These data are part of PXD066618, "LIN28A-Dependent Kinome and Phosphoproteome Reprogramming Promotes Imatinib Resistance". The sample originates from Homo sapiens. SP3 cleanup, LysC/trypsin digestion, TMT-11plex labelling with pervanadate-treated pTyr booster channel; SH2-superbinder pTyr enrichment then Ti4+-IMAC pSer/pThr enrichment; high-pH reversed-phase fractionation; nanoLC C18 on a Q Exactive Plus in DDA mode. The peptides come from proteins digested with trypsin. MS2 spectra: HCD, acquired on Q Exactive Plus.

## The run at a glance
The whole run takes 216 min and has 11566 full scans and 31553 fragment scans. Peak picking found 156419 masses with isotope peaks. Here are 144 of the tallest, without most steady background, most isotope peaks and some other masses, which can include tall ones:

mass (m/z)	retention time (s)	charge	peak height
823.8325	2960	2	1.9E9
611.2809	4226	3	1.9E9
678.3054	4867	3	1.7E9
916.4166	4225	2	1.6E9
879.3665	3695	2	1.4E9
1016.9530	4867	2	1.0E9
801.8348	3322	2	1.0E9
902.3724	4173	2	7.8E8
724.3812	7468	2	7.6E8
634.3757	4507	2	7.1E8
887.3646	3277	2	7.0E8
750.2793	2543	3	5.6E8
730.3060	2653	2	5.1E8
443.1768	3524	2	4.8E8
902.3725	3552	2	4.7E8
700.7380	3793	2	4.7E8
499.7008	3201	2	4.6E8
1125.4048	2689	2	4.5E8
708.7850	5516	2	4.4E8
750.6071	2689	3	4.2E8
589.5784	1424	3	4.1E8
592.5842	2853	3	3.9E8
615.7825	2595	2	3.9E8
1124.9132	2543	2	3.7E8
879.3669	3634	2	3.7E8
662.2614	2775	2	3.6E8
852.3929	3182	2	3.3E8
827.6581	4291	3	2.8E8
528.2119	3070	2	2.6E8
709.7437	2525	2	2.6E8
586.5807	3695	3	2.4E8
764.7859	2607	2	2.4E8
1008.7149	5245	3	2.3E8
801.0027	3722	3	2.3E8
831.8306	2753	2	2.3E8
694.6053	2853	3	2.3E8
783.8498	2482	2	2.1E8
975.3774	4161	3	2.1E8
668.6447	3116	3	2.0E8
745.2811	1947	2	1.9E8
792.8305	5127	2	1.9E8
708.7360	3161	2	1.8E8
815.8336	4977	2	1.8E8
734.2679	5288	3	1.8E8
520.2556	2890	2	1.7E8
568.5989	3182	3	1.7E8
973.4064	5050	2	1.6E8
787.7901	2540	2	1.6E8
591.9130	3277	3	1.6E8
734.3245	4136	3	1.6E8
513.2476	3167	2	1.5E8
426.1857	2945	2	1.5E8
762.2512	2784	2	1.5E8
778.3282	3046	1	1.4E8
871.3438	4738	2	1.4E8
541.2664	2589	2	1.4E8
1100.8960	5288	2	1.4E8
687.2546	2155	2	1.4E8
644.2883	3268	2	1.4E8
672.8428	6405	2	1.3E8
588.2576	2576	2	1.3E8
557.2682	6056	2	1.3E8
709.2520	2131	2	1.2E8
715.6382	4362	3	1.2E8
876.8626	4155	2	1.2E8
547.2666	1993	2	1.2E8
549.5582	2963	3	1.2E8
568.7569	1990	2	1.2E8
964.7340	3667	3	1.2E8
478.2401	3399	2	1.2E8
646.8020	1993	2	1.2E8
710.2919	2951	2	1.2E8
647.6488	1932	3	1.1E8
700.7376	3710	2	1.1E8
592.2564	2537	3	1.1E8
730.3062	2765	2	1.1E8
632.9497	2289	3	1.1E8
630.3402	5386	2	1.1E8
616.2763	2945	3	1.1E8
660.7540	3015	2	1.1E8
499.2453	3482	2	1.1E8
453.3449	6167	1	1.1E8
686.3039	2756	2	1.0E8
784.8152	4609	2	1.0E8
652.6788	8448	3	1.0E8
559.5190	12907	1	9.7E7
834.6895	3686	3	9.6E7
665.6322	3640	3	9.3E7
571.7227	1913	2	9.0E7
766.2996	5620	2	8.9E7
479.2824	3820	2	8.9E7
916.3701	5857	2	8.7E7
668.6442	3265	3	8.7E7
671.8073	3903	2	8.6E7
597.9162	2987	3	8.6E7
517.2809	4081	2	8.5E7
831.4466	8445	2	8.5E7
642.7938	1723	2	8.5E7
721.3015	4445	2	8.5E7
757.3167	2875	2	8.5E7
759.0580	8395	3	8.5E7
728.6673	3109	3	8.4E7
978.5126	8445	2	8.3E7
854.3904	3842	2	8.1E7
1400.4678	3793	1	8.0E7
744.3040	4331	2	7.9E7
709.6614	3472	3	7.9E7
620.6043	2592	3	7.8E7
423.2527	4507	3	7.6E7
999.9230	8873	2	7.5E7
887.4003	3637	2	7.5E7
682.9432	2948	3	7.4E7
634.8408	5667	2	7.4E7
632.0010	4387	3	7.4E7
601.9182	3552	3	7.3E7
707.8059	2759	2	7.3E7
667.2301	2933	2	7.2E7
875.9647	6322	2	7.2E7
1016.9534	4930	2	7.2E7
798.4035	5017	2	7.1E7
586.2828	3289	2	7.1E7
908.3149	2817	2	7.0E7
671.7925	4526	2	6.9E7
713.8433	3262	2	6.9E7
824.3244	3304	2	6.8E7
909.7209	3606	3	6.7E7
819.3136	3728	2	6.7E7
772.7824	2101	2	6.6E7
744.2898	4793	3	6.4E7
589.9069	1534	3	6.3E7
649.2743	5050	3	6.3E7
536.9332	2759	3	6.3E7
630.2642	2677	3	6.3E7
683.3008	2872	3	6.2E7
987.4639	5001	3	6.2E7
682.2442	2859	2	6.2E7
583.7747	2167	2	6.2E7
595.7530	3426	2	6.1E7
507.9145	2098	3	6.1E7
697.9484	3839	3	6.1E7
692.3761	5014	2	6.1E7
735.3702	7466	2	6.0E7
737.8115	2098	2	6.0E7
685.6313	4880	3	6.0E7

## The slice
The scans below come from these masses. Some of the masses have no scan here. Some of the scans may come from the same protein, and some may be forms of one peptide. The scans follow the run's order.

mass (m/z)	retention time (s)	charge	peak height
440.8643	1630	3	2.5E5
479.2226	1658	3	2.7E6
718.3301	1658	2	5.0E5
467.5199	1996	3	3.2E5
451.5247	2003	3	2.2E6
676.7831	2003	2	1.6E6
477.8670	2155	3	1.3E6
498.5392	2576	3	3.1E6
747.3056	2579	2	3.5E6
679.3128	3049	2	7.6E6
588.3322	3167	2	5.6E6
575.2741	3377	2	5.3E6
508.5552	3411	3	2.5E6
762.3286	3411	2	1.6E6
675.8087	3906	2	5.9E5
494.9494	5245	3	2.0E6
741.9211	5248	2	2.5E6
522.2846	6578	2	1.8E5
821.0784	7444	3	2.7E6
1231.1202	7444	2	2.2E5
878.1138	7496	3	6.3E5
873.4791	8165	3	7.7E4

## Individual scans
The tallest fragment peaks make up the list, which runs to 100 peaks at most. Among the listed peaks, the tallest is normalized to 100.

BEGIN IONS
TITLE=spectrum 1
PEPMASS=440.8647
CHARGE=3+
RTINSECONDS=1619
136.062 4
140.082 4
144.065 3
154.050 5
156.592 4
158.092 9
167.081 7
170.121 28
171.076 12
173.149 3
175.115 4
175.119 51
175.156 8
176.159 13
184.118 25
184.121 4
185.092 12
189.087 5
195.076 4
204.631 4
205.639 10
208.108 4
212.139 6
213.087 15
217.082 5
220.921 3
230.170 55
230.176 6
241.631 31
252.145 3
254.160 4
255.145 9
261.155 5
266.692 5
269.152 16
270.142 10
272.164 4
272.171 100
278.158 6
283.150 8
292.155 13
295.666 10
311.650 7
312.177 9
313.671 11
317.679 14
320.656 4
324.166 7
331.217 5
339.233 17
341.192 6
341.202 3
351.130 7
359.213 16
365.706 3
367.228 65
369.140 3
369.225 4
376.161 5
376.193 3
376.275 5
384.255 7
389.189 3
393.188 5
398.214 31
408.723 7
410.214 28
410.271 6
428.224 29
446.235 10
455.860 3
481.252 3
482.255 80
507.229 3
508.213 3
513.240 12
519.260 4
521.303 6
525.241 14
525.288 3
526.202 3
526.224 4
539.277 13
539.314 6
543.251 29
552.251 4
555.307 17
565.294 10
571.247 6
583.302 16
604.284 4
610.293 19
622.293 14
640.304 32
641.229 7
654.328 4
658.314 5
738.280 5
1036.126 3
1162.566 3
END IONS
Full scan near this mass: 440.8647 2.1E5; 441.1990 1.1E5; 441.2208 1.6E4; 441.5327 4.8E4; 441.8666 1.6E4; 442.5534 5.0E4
Assignment: (+229.16)-HDTPDSS(+79.97)PR
Match confidence: 95%
Labelled peaks:
  175.119 y1
  272.171 y2
  526.202 y4
  641.229 y5
  738.280 y6
  367.228 b1
  184.118 b1^2
  482.255 b2
  241.631 b2^2
  583.302 b3
  292.155 b3^2
  158.092 y1-NH3
  254.160 y2-H2O
  255.145 y2-NH3
  341.192 y3-H3PO4
  428.224 y4-H3PO4
  543.251 y5-H3PO4
  640.304 y6-H3PO4
  320.656 y6-H3PO4^2
  565.294 b3-H2O
  283.150 b3-H2O^2
  389.189 b5-H2O^2
  339.233 a1
  555.307 a3
  185.092 internal PD-CO
  189.087 internal DT-CO
  213.087 internal PD
  217.082 internal DT
  230.170 intact tag

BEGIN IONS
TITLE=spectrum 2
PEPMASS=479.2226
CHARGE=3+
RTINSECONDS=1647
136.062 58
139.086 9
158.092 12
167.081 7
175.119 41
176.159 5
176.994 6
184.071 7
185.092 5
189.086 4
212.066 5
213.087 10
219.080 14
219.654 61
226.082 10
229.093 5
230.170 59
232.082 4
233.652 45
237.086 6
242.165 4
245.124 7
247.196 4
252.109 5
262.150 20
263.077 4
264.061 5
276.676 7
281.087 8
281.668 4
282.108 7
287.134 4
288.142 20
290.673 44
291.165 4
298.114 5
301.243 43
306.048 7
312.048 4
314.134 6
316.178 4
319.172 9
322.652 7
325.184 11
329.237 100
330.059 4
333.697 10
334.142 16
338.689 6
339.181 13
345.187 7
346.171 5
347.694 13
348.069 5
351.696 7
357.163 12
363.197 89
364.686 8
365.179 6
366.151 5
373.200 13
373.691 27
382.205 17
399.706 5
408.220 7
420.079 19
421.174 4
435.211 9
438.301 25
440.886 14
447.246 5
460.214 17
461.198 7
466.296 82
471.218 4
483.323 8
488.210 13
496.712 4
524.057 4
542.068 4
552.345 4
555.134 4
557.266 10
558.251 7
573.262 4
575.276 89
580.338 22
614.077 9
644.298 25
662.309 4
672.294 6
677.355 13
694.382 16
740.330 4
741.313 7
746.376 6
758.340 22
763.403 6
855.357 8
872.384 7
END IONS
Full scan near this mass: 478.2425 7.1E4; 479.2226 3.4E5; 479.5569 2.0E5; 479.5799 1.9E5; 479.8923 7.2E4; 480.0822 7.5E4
Assignment: (+229.16)-VHNNS(+79.97)PDTSR
Match confidence: 99%
Labelled peaks:
  175.119 y1
  262.150 y2
  363.197 y3
  575.276 y5
  288.142 y5^2
  329.237 b1
  466.296 b2
  233.652 b2^2
  580.338 b3
  290.673 b3^2
  694.382 b4
  347.694 b4^2
  158.092 y1-NH3
  245.124 y2-NH3
  345.187 y3-H2O
  346.171 y3-NH3
  460.214 y4-H2O
  461.198 y4-NH3
  557.266 y5-H2O
  558.251 y5-NH3
  644.298 y6-H3PO4
  322.652 y6-H3PO4^2
  758.340 y7-H3PO4
  872.384 y8-H3PO4
  281.668 b3-H2O^2
  677.355 b4-NH3
  338.689 b4-H2O^2
  339.181 b4-NH3^2
  763.403 b5-H3PO4
  382.205 b5-H3PO4^2
  301.243 a1
  438.301 a2
  552.345 a3
  185.092 internal PD-CO
  189.086 internal TS
  213.087 internal PD
  229.093 internal NN
  252.109 internal HN
  314.134 internal PDT
  366.151 internal HNN
  230.170 intact tag

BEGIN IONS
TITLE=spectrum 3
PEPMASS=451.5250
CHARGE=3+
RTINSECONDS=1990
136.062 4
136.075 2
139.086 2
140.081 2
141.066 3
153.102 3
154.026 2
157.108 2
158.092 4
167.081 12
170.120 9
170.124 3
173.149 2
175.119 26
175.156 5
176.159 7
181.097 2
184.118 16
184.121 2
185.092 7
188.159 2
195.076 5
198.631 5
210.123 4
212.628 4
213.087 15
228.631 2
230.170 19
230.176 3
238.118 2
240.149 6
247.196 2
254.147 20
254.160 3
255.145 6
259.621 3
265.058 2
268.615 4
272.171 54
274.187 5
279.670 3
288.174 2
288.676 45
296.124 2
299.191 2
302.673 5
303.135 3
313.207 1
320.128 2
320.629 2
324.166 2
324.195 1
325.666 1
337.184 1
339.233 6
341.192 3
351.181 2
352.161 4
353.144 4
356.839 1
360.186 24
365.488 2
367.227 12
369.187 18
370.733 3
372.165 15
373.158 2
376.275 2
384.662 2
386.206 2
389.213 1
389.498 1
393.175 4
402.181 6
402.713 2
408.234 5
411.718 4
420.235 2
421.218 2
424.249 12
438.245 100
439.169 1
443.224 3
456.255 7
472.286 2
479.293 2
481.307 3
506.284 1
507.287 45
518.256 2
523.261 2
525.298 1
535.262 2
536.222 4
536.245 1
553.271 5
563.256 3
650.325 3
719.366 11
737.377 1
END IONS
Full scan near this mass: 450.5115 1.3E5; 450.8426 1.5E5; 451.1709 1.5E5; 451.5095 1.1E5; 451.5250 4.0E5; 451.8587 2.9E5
Assignment: (+229.16)-HGT(+79.97)PDPS(+79.97)PR
Match confidence: 99%
Labelled peaks:
  175.119 y1
  272.171 y2
  439.169 y3
  536.222 y4
  268.615 y4^2
  367.227 b1
  184.118 b1^2
  424.249 b2
  212.628 b2^2
  303.135 b3^2
  157.108 y1-H2O
  158.092 y1-NH3
  254.160 y2-H2O
  255.145 y2-NH3
  341.192 y3-H3PO4
  438.245 y4-H3PO4
  553.271 y5-H3PO4
  650.325 y6-H3PO4
  325.666 y6-H3PO4^2
  507.287 b3-H3PO4
  254.147 b3-H3PO4^2
  302.673 b4-H3PO4^2
  719.366 b5-H3PO4
  360.186 b5-H3PO4^2
  339.233 a1
  185.092 internal PD-CO
  213.087 internal PD
  265.058 internal PS(+79.97)
  230.170 intact tag

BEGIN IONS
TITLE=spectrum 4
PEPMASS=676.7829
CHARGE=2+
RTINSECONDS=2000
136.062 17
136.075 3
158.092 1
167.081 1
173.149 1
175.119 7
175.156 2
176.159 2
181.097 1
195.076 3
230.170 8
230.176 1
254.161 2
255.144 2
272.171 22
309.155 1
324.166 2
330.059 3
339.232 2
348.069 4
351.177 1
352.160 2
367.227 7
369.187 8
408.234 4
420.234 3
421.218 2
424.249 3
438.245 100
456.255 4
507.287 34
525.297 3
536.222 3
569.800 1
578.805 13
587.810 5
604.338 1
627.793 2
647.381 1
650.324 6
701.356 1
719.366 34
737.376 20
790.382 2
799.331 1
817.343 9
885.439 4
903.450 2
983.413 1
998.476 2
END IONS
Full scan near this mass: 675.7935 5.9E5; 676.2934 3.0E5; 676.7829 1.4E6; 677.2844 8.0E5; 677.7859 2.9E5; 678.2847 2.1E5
Same neutral mass as scan 3, at another charge and at about the same time. Recurring here: that scan's b1, b2, y1, y2 and y4.
Assignment: (+229.16)-HGT(+79.97)PDPS(+79.97)PR
Match confidence: 99%
Labelled peaks:
  175.119 y1
  272.171 y2
  536.222 y4
  367.227 b1
  424.249 b2
  817.343 b5
  158.092 y1-NH3
  254.161 y2-H2O
  255.144 y2-NH3
  438.245 y4-H3PO4
  650.324 y6-H3PO4
  507.287 b3-H3PO4
  604.338 b4-H3PO4
  719.366 b5-H3PO4
  799.331 b5-H2O
  983.413 b7-H3PO4
  339.232 a1
  627.793 precursor-H3PO4^2
  230.170 intact tag

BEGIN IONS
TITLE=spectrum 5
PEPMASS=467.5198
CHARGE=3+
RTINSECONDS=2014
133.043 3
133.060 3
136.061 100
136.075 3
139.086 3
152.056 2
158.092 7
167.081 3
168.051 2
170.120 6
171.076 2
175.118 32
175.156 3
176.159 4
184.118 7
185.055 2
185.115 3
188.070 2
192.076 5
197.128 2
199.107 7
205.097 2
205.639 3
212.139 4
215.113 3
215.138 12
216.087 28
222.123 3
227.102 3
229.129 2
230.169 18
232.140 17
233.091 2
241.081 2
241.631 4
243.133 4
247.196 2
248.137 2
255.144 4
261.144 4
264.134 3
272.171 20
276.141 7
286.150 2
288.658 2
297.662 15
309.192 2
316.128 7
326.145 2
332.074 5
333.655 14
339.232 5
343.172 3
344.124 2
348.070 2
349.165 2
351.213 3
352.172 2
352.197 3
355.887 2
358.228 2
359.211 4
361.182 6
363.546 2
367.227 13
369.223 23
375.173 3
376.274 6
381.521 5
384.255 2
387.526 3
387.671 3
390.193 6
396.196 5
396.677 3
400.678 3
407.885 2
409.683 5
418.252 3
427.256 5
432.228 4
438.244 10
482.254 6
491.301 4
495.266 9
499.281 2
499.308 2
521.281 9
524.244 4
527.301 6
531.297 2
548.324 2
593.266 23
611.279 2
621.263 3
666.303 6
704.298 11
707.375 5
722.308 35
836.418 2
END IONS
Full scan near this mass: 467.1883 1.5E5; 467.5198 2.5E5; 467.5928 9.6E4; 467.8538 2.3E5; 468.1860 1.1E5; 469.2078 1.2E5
Assignment: (+229.16)-HDS(+79.97)DTS(+79.97)PPR
Match confidence: 95%
Labelled peaks:
  175.118 y1
  272.171 y2
  369.223 y3
  185.115 y3^2
  367.227 b1
  184.118 b1^2
  482.254 b2
  241.631 b2^2
  158.092 y1-NH3
  255.144 y2-NH3
  351.213 y3-H2O
  352.197 y3-NH3
  438.244 y4-H3PO4
  276.141 b3-H3PO4^2
  316.128 b3-H2O^2
  666.303 b4-H3PO4
  333.655 b4-H3PO4^2
  339.232 a1
  621.263 a3
  230.169 intact tag

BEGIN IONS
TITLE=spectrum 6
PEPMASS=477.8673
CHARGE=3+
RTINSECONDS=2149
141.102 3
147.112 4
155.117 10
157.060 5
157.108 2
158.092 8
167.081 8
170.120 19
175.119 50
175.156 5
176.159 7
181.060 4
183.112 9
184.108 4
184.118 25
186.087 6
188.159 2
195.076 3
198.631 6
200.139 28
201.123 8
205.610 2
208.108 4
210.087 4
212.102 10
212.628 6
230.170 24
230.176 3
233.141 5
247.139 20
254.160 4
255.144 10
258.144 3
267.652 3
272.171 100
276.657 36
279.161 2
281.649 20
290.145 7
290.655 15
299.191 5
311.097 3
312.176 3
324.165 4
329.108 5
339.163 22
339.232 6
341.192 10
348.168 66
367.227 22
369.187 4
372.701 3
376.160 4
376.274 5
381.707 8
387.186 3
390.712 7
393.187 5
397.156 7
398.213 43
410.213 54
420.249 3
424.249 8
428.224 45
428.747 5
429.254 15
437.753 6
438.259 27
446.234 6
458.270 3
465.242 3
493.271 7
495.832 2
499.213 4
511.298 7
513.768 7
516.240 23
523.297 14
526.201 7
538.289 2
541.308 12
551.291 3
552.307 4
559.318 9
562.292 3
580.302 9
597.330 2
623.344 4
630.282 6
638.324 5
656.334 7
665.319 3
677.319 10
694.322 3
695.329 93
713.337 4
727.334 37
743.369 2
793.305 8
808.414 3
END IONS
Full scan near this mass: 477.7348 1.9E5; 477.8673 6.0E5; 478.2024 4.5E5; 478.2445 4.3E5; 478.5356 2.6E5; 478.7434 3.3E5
Assignment: (+229.16)-HGS(+79.97)SDISS(+79.97)PR
Match confidence: 95%
Labelled peaks:
  175.119 y1
  272.171 y2
  526.201 y4
  367.227 b1
  184.118 b1^2
  424.249 b2
  212.628 b2^2
  793.305 b5
  397.156 b5^2
  157.108 y1-H2O
  158.092 y1-NH3
  254.160 y2-H2O
  255.144 y2-NH3
  341.192 y3-H3PO4
  428.224 y4-H3PO4
  541.308 y5-H3PO4
  656.334 y6-H3PO4
  743.369 y7-H3PO4
  493.271 b3-H3PO4
  247.139 b3-H3PO4^2
  580.302 b4-H3PO4
  290.655 b4-H3PO4^2
  695.329 b5-H3PO4
  348.168 b5-H3PO4^2
  808.414 b6-H3PO4
  339.232 a1
  183.112 internal IS-H2O
  201.123 internal IS
  230.170 intact tag

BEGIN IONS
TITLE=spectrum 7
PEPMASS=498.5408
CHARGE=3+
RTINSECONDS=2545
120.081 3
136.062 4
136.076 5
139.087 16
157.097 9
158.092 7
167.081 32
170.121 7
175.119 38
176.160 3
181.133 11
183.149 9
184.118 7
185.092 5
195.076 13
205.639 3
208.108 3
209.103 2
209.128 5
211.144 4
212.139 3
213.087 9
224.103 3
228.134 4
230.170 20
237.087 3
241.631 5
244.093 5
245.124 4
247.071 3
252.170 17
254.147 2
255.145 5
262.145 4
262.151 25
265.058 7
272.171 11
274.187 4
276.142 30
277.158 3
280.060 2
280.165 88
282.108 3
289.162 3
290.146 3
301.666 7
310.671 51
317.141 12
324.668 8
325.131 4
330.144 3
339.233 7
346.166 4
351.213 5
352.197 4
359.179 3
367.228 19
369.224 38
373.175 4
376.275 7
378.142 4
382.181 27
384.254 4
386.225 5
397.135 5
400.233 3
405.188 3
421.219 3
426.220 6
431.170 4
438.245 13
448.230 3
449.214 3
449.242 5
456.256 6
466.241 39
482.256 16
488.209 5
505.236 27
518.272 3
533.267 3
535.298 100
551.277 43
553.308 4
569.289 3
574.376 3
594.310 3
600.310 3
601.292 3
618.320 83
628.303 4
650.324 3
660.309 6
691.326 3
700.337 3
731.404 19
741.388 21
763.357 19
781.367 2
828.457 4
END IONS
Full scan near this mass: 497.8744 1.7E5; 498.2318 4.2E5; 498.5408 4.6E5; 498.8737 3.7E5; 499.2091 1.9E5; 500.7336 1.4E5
Assignment: (+229.16)-HDS(+79.97)PDPS(+79.97)PPR
Match confidence: 99%
Labelled peaks:
  175.119 y1
  272.171 y2
  369.224 y3
  317.141 y5^2
  367.228 b1
  184.118 b1^2
  482.256 b2
  241.631 b2^2
  325.131 b3^2
  431.170 b5^2
  158.092 y1-NH3
  255.145 y2-NH3
  351.213 y3-H2O
  352.197 y3-NH3
  438.245 y4-H3PO4
  535.298 y5-H3PO4
  650.324 y6-H3PO4
  551.277 b3-H3PO4
  276.142 b3-H3PO4^2
  324.668 b4-H3PO4^2
  763.357 b5-H3PO4
  382.181 b5-H3PO4^2
  339.233 a1
  230.170 intact tag

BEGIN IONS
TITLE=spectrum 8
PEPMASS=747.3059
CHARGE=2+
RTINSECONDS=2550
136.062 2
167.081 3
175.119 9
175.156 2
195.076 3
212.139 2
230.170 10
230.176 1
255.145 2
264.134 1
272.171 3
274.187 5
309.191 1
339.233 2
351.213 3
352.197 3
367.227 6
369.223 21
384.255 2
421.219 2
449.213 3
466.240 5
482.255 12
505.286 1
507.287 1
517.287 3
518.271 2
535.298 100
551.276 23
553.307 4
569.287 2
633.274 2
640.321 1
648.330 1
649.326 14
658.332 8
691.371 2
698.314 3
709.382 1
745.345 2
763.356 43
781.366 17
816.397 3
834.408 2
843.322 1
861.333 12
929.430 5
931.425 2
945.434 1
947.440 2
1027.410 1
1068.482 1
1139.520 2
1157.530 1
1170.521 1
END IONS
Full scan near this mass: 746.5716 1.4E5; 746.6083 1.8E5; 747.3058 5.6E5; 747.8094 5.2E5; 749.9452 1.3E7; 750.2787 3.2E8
Same neutral mass as scan 7, at another charge and at about the same time. Shared peaks include that scan's b1, b2, y1, y2 and y3.
Assignment: (+229.16)-HDS(+79.97)PDPS(+79.97)PPR
Match confidence: 99%
Labelled peaks:
  175.119 y1
  272.171 y2
  369.223 y3
  633.274 y5
  367.227 b1
  482.255 b2
  861.333 b5
  255.145 y2-NH3
  351.213 y3-H2O
  352.197 y3-NH3
  535.298 y5-H3PO4
  551.276 b3-H3PO4
  648.330 b4-H3PO4
  763.356 b5-H3PO4
  843.322 b5-H2O
  1027.410 b7-H3PO4
  339.233 a1
  698.314 precursor-H3PO4^2
  230.170 intact tag

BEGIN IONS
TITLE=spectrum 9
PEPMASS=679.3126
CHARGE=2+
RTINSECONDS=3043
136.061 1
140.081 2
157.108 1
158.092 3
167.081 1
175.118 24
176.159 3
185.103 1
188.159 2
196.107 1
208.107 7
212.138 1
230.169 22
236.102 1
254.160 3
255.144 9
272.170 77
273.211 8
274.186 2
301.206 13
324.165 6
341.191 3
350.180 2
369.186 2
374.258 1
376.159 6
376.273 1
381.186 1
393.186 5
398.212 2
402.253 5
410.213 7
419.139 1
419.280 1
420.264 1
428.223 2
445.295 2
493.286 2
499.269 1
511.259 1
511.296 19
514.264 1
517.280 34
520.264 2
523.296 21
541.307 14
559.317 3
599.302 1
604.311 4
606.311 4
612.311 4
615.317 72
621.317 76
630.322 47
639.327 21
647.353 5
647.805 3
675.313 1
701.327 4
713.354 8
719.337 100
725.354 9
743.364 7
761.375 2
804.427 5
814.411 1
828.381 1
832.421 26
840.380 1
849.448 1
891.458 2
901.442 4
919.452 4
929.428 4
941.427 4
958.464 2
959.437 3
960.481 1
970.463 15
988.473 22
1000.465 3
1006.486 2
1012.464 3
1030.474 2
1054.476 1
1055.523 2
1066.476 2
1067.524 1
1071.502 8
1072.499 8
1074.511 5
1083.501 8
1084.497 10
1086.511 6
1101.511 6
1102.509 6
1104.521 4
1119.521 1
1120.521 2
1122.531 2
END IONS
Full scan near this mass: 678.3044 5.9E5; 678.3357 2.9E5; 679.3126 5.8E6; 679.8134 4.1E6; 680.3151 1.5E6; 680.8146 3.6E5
Assignment: (+229.16)-ATDSDLSS(+79.97)PR
Match confidence: 99%
Labelled peaks:
  175.118 y1
  272.170 y2
  301.206 b1
  402.253 b2
  517.280 b3
  604.311 b4
  719.337 b5
  832.421 b6
  919.452 b7
  157.108 y1-H2O
  158.092 y1-NH3
  254.160 y2-H2O
  255.144 y2-NH3
  341.191 y3-H3PO4
  428.223 y4-H3PO4
  541.307 y5-H3PO4
  743.364 y7-H3PO4
  959.437 y9-H3PO4
  499.269 b3-H2O
  701.327 b5-H2O
  814.411 b6-H2O
  901.442 b7-H2O
  988.473 b8-H3PO4
  273.211 a1
  374.258 a2
  804.427 a6
  891.458 a7
  630.322 precursor-H3PO4^2
  419.139 internal TDSD
  230.169 intact tag

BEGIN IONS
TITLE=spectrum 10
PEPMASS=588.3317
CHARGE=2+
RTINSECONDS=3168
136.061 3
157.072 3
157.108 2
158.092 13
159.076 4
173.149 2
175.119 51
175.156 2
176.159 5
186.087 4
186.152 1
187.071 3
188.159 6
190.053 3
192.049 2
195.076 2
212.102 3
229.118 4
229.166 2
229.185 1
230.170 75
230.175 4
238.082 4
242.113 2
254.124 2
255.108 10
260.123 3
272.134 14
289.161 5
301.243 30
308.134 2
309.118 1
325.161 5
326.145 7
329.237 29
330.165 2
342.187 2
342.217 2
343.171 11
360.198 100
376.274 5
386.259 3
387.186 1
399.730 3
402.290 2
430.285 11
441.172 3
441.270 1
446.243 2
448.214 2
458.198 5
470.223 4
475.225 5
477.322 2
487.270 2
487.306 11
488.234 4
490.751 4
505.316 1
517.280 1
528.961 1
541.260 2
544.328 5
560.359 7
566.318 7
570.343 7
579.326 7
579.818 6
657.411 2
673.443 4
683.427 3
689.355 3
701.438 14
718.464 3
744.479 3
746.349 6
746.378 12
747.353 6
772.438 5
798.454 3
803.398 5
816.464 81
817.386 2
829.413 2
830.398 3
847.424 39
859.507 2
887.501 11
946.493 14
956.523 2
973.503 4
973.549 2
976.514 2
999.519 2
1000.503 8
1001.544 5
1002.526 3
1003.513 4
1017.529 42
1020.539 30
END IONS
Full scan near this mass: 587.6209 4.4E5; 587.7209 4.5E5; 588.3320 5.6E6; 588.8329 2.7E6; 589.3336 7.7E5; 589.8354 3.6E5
Assignment: (+229.16)-VTGTLDANR
Match confidence: 99%
Labelled peaks:
  175.119 y1
  289.161 y2
  360.198 y3
  475.225 y4
  689.355 y6
  746.378 y7
  847.424 y8
  329.237 b1
  430.285 b2
  487.306 b3
  701.438 b5
  816.464 b6
  887.501 b7
  1001.544 b8
  157.108 y1-H2O
  158.092 y1-NH3
  272.134 y2-NH3
  342.187 y3-H2O
  343.171 y3-NH3
  458.198 y4-NH3
  829.413 y8-H2O
  830.398 y8-NH3
  570.343 b4-H2O
  683.427 b5-H2O
  798.454 b6-H2O
  301.243 a1
  402.290 a2
  673.443 a5
  859.507 a7
  973.549 a8
  579.326 precursor-H2O^2
  579.818 precursor-NH3^2
  159.076 internal TG
  186.087 internal AN
  187.071 internal DA
  229.118 internal LD
  242.113 internal TGT-H2O
  260.123 internal TGT
  330.165 internal TLD
  387.186 internal GTLD
  230.170 intact tag

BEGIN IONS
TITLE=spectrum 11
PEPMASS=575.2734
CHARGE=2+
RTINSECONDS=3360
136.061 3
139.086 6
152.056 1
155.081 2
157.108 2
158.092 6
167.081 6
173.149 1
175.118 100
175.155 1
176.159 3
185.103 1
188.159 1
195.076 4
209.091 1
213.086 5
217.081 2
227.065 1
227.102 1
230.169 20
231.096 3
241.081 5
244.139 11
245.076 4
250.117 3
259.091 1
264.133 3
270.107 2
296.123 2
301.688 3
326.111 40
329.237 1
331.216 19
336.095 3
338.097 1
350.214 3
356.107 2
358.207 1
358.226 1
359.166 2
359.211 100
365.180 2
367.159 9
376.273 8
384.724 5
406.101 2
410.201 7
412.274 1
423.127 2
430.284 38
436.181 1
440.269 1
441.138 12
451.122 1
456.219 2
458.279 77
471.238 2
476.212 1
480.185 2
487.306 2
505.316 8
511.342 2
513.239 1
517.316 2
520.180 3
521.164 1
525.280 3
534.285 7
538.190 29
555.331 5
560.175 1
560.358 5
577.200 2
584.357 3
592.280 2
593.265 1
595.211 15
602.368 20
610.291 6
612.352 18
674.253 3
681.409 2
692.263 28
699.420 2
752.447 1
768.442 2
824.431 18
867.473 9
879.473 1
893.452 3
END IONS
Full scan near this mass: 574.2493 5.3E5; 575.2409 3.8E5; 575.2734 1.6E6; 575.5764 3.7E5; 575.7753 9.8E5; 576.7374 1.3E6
Assignment: (+229.16)-EVPGPDC(+47.98)R
Match confidence: 90%
Labelled peaks:
  175.118 y1
  326.111 y2
  441.138 y3
  538.190 y4
  595.211 y5
  692.263 y6
  359.211 b1
  458.279 b2
  555.331 b3
  612.352 b4
  824.431 b6
  157.108 y1-H2O
  158.092 y1-NH3
  423.127 y3-H2O
  520.180 y4-H2O
  521.164 y4-NH3
  577.200 y5-H2O
  674.253 y6-H2O
  440.269 b2-H2O
  331.216 a1
  430.284 a2
  584.357 a4
  155.081 internal PG
  213.086 internal PD
  270.107 internal GPD
  367.159 internal PGPD
  230.169 intact tag

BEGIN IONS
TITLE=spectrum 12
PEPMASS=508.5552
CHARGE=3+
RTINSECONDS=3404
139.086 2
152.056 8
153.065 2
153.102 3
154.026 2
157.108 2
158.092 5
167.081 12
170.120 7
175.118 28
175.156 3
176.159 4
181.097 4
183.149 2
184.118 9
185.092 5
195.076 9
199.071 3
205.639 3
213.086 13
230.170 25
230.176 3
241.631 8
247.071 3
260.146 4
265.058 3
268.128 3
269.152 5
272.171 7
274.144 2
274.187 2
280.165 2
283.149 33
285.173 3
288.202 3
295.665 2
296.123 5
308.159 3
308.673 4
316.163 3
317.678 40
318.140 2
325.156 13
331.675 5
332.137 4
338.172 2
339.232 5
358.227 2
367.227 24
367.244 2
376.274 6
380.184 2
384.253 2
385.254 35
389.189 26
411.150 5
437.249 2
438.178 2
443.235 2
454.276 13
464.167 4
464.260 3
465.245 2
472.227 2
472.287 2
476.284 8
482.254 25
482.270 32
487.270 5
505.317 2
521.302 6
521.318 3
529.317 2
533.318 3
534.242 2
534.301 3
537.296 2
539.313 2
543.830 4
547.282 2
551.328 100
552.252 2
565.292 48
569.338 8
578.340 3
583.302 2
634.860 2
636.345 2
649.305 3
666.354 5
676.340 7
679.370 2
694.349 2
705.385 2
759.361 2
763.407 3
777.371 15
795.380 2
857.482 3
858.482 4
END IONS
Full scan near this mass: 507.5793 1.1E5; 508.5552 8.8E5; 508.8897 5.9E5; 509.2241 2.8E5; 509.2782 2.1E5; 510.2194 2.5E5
Assignment: (+229.16)-HDT(+79.97)PDPS(+79.97)PLR
Match confidence: 99%
Labelled peaks:
  175.118 y1
  288.202 y2
  385.254 y3
  552.252 y4
  649.305 y5
  325.156 y5^2
  367.227 b1
  184.118 b1^2
  482.254 b2
  241.631 b2^2
  332.137 b3^2
  438.178 b5^2
  157.108 y1-H2O
  158.092 y1-NH3
  367.244 y3-H2O
  454.276 y4-H3PO4
  534.242 y4-H2O
  551.328 y5-H3PO4
  666.354 y6-H3PO4
  763.407 y7-H3PO4
  565.292 b3-H3PO4
  283.149 b3-H3PO4^2
  331.675 b4-H3PO4^2
  777.371 b5-H3PO4
  389.189 b5-H3PO4^2
  339.232 a1
  185.092 internal PD-CO
  213.086 internal PD
  265.058 internal PS(+79.97)
  230.170 intact tag

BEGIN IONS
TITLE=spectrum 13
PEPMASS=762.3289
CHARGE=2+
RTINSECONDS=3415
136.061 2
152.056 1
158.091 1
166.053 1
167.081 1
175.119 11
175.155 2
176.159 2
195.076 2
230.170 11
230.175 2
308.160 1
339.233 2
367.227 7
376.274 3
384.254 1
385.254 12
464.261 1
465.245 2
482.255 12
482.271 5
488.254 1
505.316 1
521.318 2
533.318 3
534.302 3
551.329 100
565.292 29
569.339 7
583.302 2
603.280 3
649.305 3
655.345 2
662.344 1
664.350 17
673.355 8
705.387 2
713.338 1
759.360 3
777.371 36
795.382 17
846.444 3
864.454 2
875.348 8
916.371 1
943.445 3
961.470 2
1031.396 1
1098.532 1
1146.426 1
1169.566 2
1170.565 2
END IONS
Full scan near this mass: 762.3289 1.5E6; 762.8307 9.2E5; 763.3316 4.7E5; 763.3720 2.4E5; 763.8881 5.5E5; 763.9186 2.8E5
The same neutral mass as scan 12, in a different charge state and at about the same time. Shared peaks include scan 12's b1, b2, y1, y3 and y5.
Assignment: (+229.16)-HDT(+79.97)PDPS(+79.97)PLR
Match confidence: 99%
Labelled peaks:
  175.119 y1
  385.254 y3
  649.305 y5
  367.227 b1
  482.255 b2
  875.348 b5
  158.091 y1-NH3
  551.329 y5-H3PO4
  565.292 b3-H3PO4
  662.344 b4-H3PO4
  777.371 b5-H3PO4
  339.233 a1
  713.338 precursor-H3PO4^2
  230.170 intact tag

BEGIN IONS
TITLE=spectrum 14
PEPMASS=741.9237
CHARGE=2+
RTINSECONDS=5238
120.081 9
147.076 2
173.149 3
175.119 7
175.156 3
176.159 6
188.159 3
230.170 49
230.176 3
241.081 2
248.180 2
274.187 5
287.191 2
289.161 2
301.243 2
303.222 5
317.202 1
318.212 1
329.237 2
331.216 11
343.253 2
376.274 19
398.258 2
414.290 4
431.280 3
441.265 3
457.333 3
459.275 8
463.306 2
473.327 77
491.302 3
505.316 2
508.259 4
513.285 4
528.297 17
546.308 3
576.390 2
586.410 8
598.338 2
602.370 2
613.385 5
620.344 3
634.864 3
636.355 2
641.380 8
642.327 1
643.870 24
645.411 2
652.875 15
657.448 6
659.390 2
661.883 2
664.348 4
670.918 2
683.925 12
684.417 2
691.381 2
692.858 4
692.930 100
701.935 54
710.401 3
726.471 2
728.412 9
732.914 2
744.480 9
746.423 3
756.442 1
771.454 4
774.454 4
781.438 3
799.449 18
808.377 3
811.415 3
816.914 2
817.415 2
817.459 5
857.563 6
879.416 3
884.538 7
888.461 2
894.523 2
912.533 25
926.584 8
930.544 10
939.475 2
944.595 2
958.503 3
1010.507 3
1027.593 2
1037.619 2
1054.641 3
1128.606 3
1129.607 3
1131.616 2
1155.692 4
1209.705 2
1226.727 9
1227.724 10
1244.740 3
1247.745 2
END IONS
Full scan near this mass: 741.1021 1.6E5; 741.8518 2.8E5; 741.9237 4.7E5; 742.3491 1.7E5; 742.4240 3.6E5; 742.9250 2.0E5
Assignment: (+229.16)-TQS(+79.97)LSALPK(+229.16)
Match confidence: 98%
Labelled peaks:
  376.274 y1
  473.327 y2
  586.410 y3
  657.448 y4
  744.480 y5
  857.563 y6
  331.216 b1
  459.275 b2
  1010.507 b7
  726.471 y5-H2O
  926.584 y7-H3PO4
  1054.641 y8-H3PO4
  441.265 b2-H2O
  528.297 b3-H3PO4
  641.380 b4-H3PO4
  728.412 b5-H3PO4
  808.377 b5-H2O
  799.449 b6-H3PO4
  879.416 b6-H2O
  912.533 b7-H3PO4
  303.222 a1
  431.280 a2
  692.930 precursor-H3PO4^2
  732.914 precursor-H2O^2
  230.170 intact tag

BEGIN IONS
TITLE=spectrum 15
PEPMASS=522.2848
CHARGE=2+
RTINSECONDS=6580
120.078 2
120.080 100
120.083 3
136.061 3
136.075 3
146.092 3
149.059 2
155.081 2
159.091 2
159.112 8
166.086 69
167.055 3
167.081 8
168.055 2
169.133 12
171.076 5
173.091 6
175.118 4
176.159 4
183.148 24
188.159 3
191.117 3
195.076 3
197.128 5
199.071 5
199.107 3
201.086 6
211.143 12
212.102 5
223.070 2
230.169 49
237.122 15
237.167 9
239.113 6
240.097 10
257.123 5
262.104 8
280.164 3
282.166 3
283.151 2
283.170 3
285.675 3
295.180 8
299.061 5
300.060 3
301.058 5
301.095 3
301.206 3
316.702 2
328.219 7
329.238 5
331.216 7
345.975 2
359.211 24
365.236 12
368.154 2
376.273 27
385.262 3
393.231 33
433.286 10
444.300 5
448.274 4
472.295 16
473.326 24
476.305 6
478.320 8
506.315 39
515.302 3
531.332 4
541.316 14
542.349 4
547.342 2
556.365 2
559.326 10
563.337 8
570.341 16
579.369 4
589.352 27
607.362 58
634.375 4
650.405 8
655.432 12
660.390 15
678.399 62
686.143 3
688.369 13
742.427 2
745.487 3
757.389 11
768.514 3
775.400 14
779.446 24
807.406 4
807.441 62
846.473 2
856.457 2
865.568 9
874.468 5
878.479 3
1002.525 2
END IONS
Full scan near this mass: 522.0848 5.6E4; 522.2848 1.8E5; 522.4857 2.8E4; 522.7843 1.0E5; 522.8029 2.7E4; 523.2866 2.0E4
Assignment: (+229.16)-YLTAEAF
Match confidence: 98%
Labelled peaks:
  166.086 y1
  237.122 y2
  393.231 b1
  506.315 b2
  607.362 b3
  678.399 b4
  807.441 b5
  878.479 b6
  589.352 b3-H2O
  660.390 b4-H2O
  365.236 a1
  478.320 a2
  579.369 a3
  650.405 a4
  779.446 a5
  155.081 internal TA-H2O
  173.091 internal TA
  201.086 internal AE
  120.080 immonium F
  136.075 immonium Y
  230.169 intact tag

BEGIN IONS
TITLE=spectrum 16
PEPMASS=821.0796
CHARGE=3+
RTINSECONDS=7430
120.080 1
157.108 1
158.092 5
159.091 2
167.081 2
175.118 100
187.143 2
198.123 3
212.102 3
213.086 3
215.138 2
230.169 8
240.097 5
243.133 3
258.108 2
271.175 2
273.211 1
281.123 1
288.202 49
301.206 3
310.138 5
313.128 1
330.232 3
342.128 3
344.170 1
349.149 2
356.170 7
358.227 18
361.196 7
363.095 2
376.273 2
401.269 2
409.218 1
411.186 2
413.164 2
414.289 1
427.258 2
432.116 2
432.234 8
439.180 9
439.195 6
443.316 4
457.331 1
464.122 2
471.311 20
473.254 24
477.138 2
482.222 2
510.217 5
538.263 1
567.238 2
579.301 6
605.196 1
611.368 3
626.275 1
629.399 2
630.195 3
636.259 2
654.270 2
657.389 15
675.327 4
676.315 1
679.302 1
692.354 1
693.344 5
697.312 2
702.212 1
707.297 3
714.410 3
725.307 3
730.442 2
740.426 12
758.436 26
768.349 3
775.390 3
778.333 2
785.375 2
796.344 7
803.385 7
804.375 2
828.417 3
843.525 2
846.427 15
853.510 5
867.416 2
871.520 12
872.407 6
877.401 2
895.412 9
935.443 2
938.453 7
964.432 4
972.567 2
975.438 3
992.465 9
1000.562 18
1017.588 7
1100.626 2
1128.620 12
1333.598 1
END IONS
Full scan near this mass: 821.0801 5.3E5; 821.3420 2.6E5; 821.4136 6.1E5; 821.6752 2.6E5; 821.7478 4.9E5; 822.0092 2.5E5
Assignment: (+229.16)-QIWTLEQPPDEAGSAAVC(+47.98)LR
Match confidence: 90%
Labelled peaks:
  175.118 y1
  288.202 y2
  439.195 y3
  538.263 y4
  1333.598 y13
  358.227 b1
  471.311 b2
  657.389 b3
  758.436 b4
  871.520 b5
  1000.562 b6
  1128.620 b7
  157.108 y1-H2O
  158.092 y1-NH3
  271.175 y2-NH3
  740.426 b4-H2O
  853.510 b5-H2O
  330.232 a1
  443.316 a2
  629.399 a3
  730.442 a4
  843.525 a5
  972.567 a6
  1100.626 a7
  187.143 internal TL-CO
  213.086 internal PD
  215.138 internal TL
  240.097 internal EQ-H2O
  243.133 internal LE
  258.108 internal EQ
  310.138 internal PPD
  342.128 internal PDE
  413.164 internal PDEA
  439.180 internal PPDE
  510.217 internal PPDEA
  567.238 internal PPDEAG
  159.091 immonium W
  230.169 intact tag

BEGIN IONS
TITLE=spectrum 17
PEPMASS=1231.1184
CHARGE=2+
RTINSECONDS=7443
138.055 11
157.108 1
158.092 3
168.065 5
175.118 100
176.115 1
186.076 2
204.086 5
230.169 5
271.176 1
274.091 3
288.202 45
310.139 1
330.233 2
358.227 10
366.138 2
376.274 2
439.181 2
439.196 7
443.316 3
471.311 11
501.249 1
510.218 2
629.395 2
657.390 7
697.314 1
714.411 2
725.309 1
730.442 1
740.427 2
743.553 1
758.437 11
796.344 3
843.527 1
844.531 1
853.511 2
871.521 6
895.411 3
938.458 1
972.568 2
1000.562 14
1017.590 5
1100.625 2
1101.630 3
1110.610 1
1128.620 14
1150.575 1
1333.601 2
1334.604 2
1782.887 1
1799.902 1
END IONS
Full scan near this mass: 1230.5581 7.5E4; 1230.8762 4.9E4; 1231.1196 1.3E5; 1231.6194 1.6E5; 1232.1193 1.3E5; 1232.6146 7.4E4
The same neutral mass as scan 16, at another charge and at about the same time. The peaks in common include scan 16's b4, b5, b6, b7, y1, y2, y3 and y13.
Assignment: (+229.16)-QIWTLEQPPDEAGSAAVC(+47.98)LR
Match confidence: 90%
Labelled peaks:
  175.118 y1
  288.202 y2
  439.196 y3
  1333.601 y13
  358.227 b1
  471.311 b2
  657.390 b3
  758.437 b4
  871.521 b5
  1000.562 b6
  1128.620 b7
  157.108 y1-H2O
  158.092 y1-NH3
  271.176 y2-NH3
  740.427 b4-H2O
  853.511 b5-H2O
  1110.610 b7-H2O
  330.233 a1
  443.316 a2
  629.395 a3
  730.442 a4
  843.527 a5
  972.568 a6
  1100.625 a7
  310.139 internal PPD
  439.181 internal PPDE
  510.218 internal PPDEA
  230.169 intact tag
  844.531 a5 M+1
  1101.630 a7 M+1
  1334.604 y13 M+1

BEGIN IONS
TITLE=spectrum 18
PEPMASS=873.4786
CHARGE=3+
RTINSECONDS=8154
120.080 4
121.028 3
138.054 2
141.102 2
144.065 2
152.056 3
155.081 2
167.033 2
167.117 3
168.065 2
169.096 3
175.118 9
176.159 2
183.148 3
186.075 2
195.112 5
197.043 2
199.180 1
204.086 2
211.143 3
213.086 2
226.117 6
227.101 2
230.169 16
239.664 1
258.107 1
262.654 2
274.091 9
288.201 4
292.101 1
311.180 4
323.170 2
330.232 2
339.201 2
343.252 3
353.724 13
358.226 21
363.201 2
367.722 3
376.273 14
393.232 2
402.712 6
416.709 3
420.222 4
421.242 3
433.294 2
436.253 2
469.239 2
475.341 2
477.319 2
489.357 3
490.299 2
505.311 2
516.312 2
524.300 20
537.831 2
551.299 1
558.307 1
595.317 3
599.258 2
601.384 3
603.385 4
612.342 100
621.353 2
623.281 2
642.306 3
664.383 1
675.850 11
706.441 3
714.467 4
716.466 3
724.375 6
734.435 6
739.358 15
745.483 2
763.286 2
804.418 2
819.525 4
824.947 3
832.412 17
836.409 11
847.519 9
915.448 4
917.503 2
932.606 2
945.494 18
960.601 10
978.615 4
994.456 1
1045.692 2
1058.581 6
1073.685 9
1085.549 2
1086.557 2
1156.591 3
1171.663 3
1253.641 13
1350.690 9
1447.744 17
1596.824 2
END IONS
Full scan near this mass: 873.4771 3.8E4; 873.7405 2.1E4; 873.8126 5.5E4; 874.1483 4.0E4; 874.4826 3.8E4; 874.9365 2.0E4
Assignment: (+229.16)-QPS(+79.97)PLLLLPPPAGLTSDPGPSVR
Match confidence: 99%
Labelled peaks:
  175.118 y1
  612.342 y6
  915.448 y9
  1085.549 y11
  1156.591 y12
  1253.641 y13
  1350.690 y14
  675.850 y14^2
  1447.744 y15
  724.375 y15^2
  358.226 b1
  832.412 b5
  945.494 b6
  1058.581 b7
  1171.663 b8
  595.317 y6-NH3
  524.300 b3-H3PO4
  621.353 b4-H3PO4
  734.435 b5-H3PO4
  847.519 b6-H3PO4
  960.601 b7-H3PO4
  1073.685 b8-H3PO4
  330.232 a1
  804.418 a5
  917.503 a6
  141.102 internal PA-CO
  155.081 internal PG
  167.117 internal PP-CO
  169.096 internal PA
  183.148 internal PL-CO
  195.112 internal PP
  211.143 internal PL
  213.086 internal DP
  226.117 internal PAG
  323.170 internal PPAG
  339.201 internal PAGL
  363.201 internal PPPA
  420.222 internal PPPAG
  436.253 internal PPAGL
  230.169 intact tag
  1086.557 y11 M+1

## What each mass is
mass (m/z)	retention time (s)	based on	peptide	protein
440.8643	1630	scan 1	(+229.16)-HDTPDSS(+79.97)PR	BUD13
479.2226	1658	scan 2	(+229.16)-VHNNS(+79.97)PDTSR	BUD13
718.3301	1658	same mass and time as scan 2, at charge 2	(+229.16)-VHNNS(+79.97)PDTSR	BUD13
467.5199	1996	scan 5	(+229.16)-HDS(+79.97)DTS(+79.97)PPR	BUD13
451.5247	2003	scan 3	(+229.16)-HGT(+79.97)PDPS(+79.97)PR	BUD13
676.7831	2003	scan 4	(+229.16)-HGT(+79.97)PDPS(+79.97)PR	BUD13
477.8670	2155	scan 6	(+229.16)-HGS(+79.97)SDISS(+79.97)PR	BUD13
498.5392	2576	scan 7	(+229.16)-HDS(+79.97)PDPS(+79.97)PPR	BUD13
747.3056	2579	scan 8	(+229.16)-HDS(+79.97)PDPS(+79.97)PPR	BUD13
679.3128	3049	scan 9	(+229.16)-ATDSDLSS(+79.97)PR	BUD13
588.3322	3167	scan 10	(+229.16)-VTGTLDANR	FSCN1
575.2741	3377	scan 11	(+229.16)-EVPGPDC(+47.98)R	FSCN1
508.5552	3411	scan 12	(+229.16)-HDT(+79.97)PDPS(+79.97)PLR	BUD13
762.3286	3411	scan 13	(+229.16)-HDT(+79.97)PDPS(+79.97)PLR	BUD13
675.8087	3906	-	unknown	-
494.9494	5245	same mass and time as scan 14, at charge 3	(+229.16)-TQS(+79.97)LSALPK(+229.16)	CIC
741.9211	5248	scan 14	(+229.16)-TQS(+79.97)LSALPK(+229.16)	CIC
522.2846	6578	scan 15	(+229.16)-YLTAEAF	FSCN1
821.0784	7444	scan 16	(+229.16)-QIWTLEQPPDEAGSAAVC(+47.98)LR	FSCN1
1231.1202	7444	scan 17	(+229.16)-QIWTLEQPPDEAGSAAVC(+47.98)LR	FSCN1
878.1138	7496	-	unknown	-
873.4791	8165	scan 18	(+229.16)-QPS(+79.97)PLLLLPPPAGLTSDPGPSVR	CIC

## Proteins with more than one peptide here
- Scans 1, 2, 3, 4, 5, 6, 7, 8, 9, 12 and 13: 8 peptides of BUD13 homolog (BUD13, Q9BRD0). These scans cover residues 121-129, 133-141, 157-166, 170-178, 195-204, 233-242, 244-253 and 351-360 of its 619 residues.
- Scans 10, 11, 15, 16 and 17: 4 peptides of Fascin (FSCN1, Q16658). These scans cover residues 23-29, 44-63, 83-90 and 400-408 of its 493 residues.
- Scans 14 and 18: 2 peptides of Protein capicua homolog (CIC, Q96RK0). These scans cover residues 778-800 and 1080-1088 of its 2517 residues.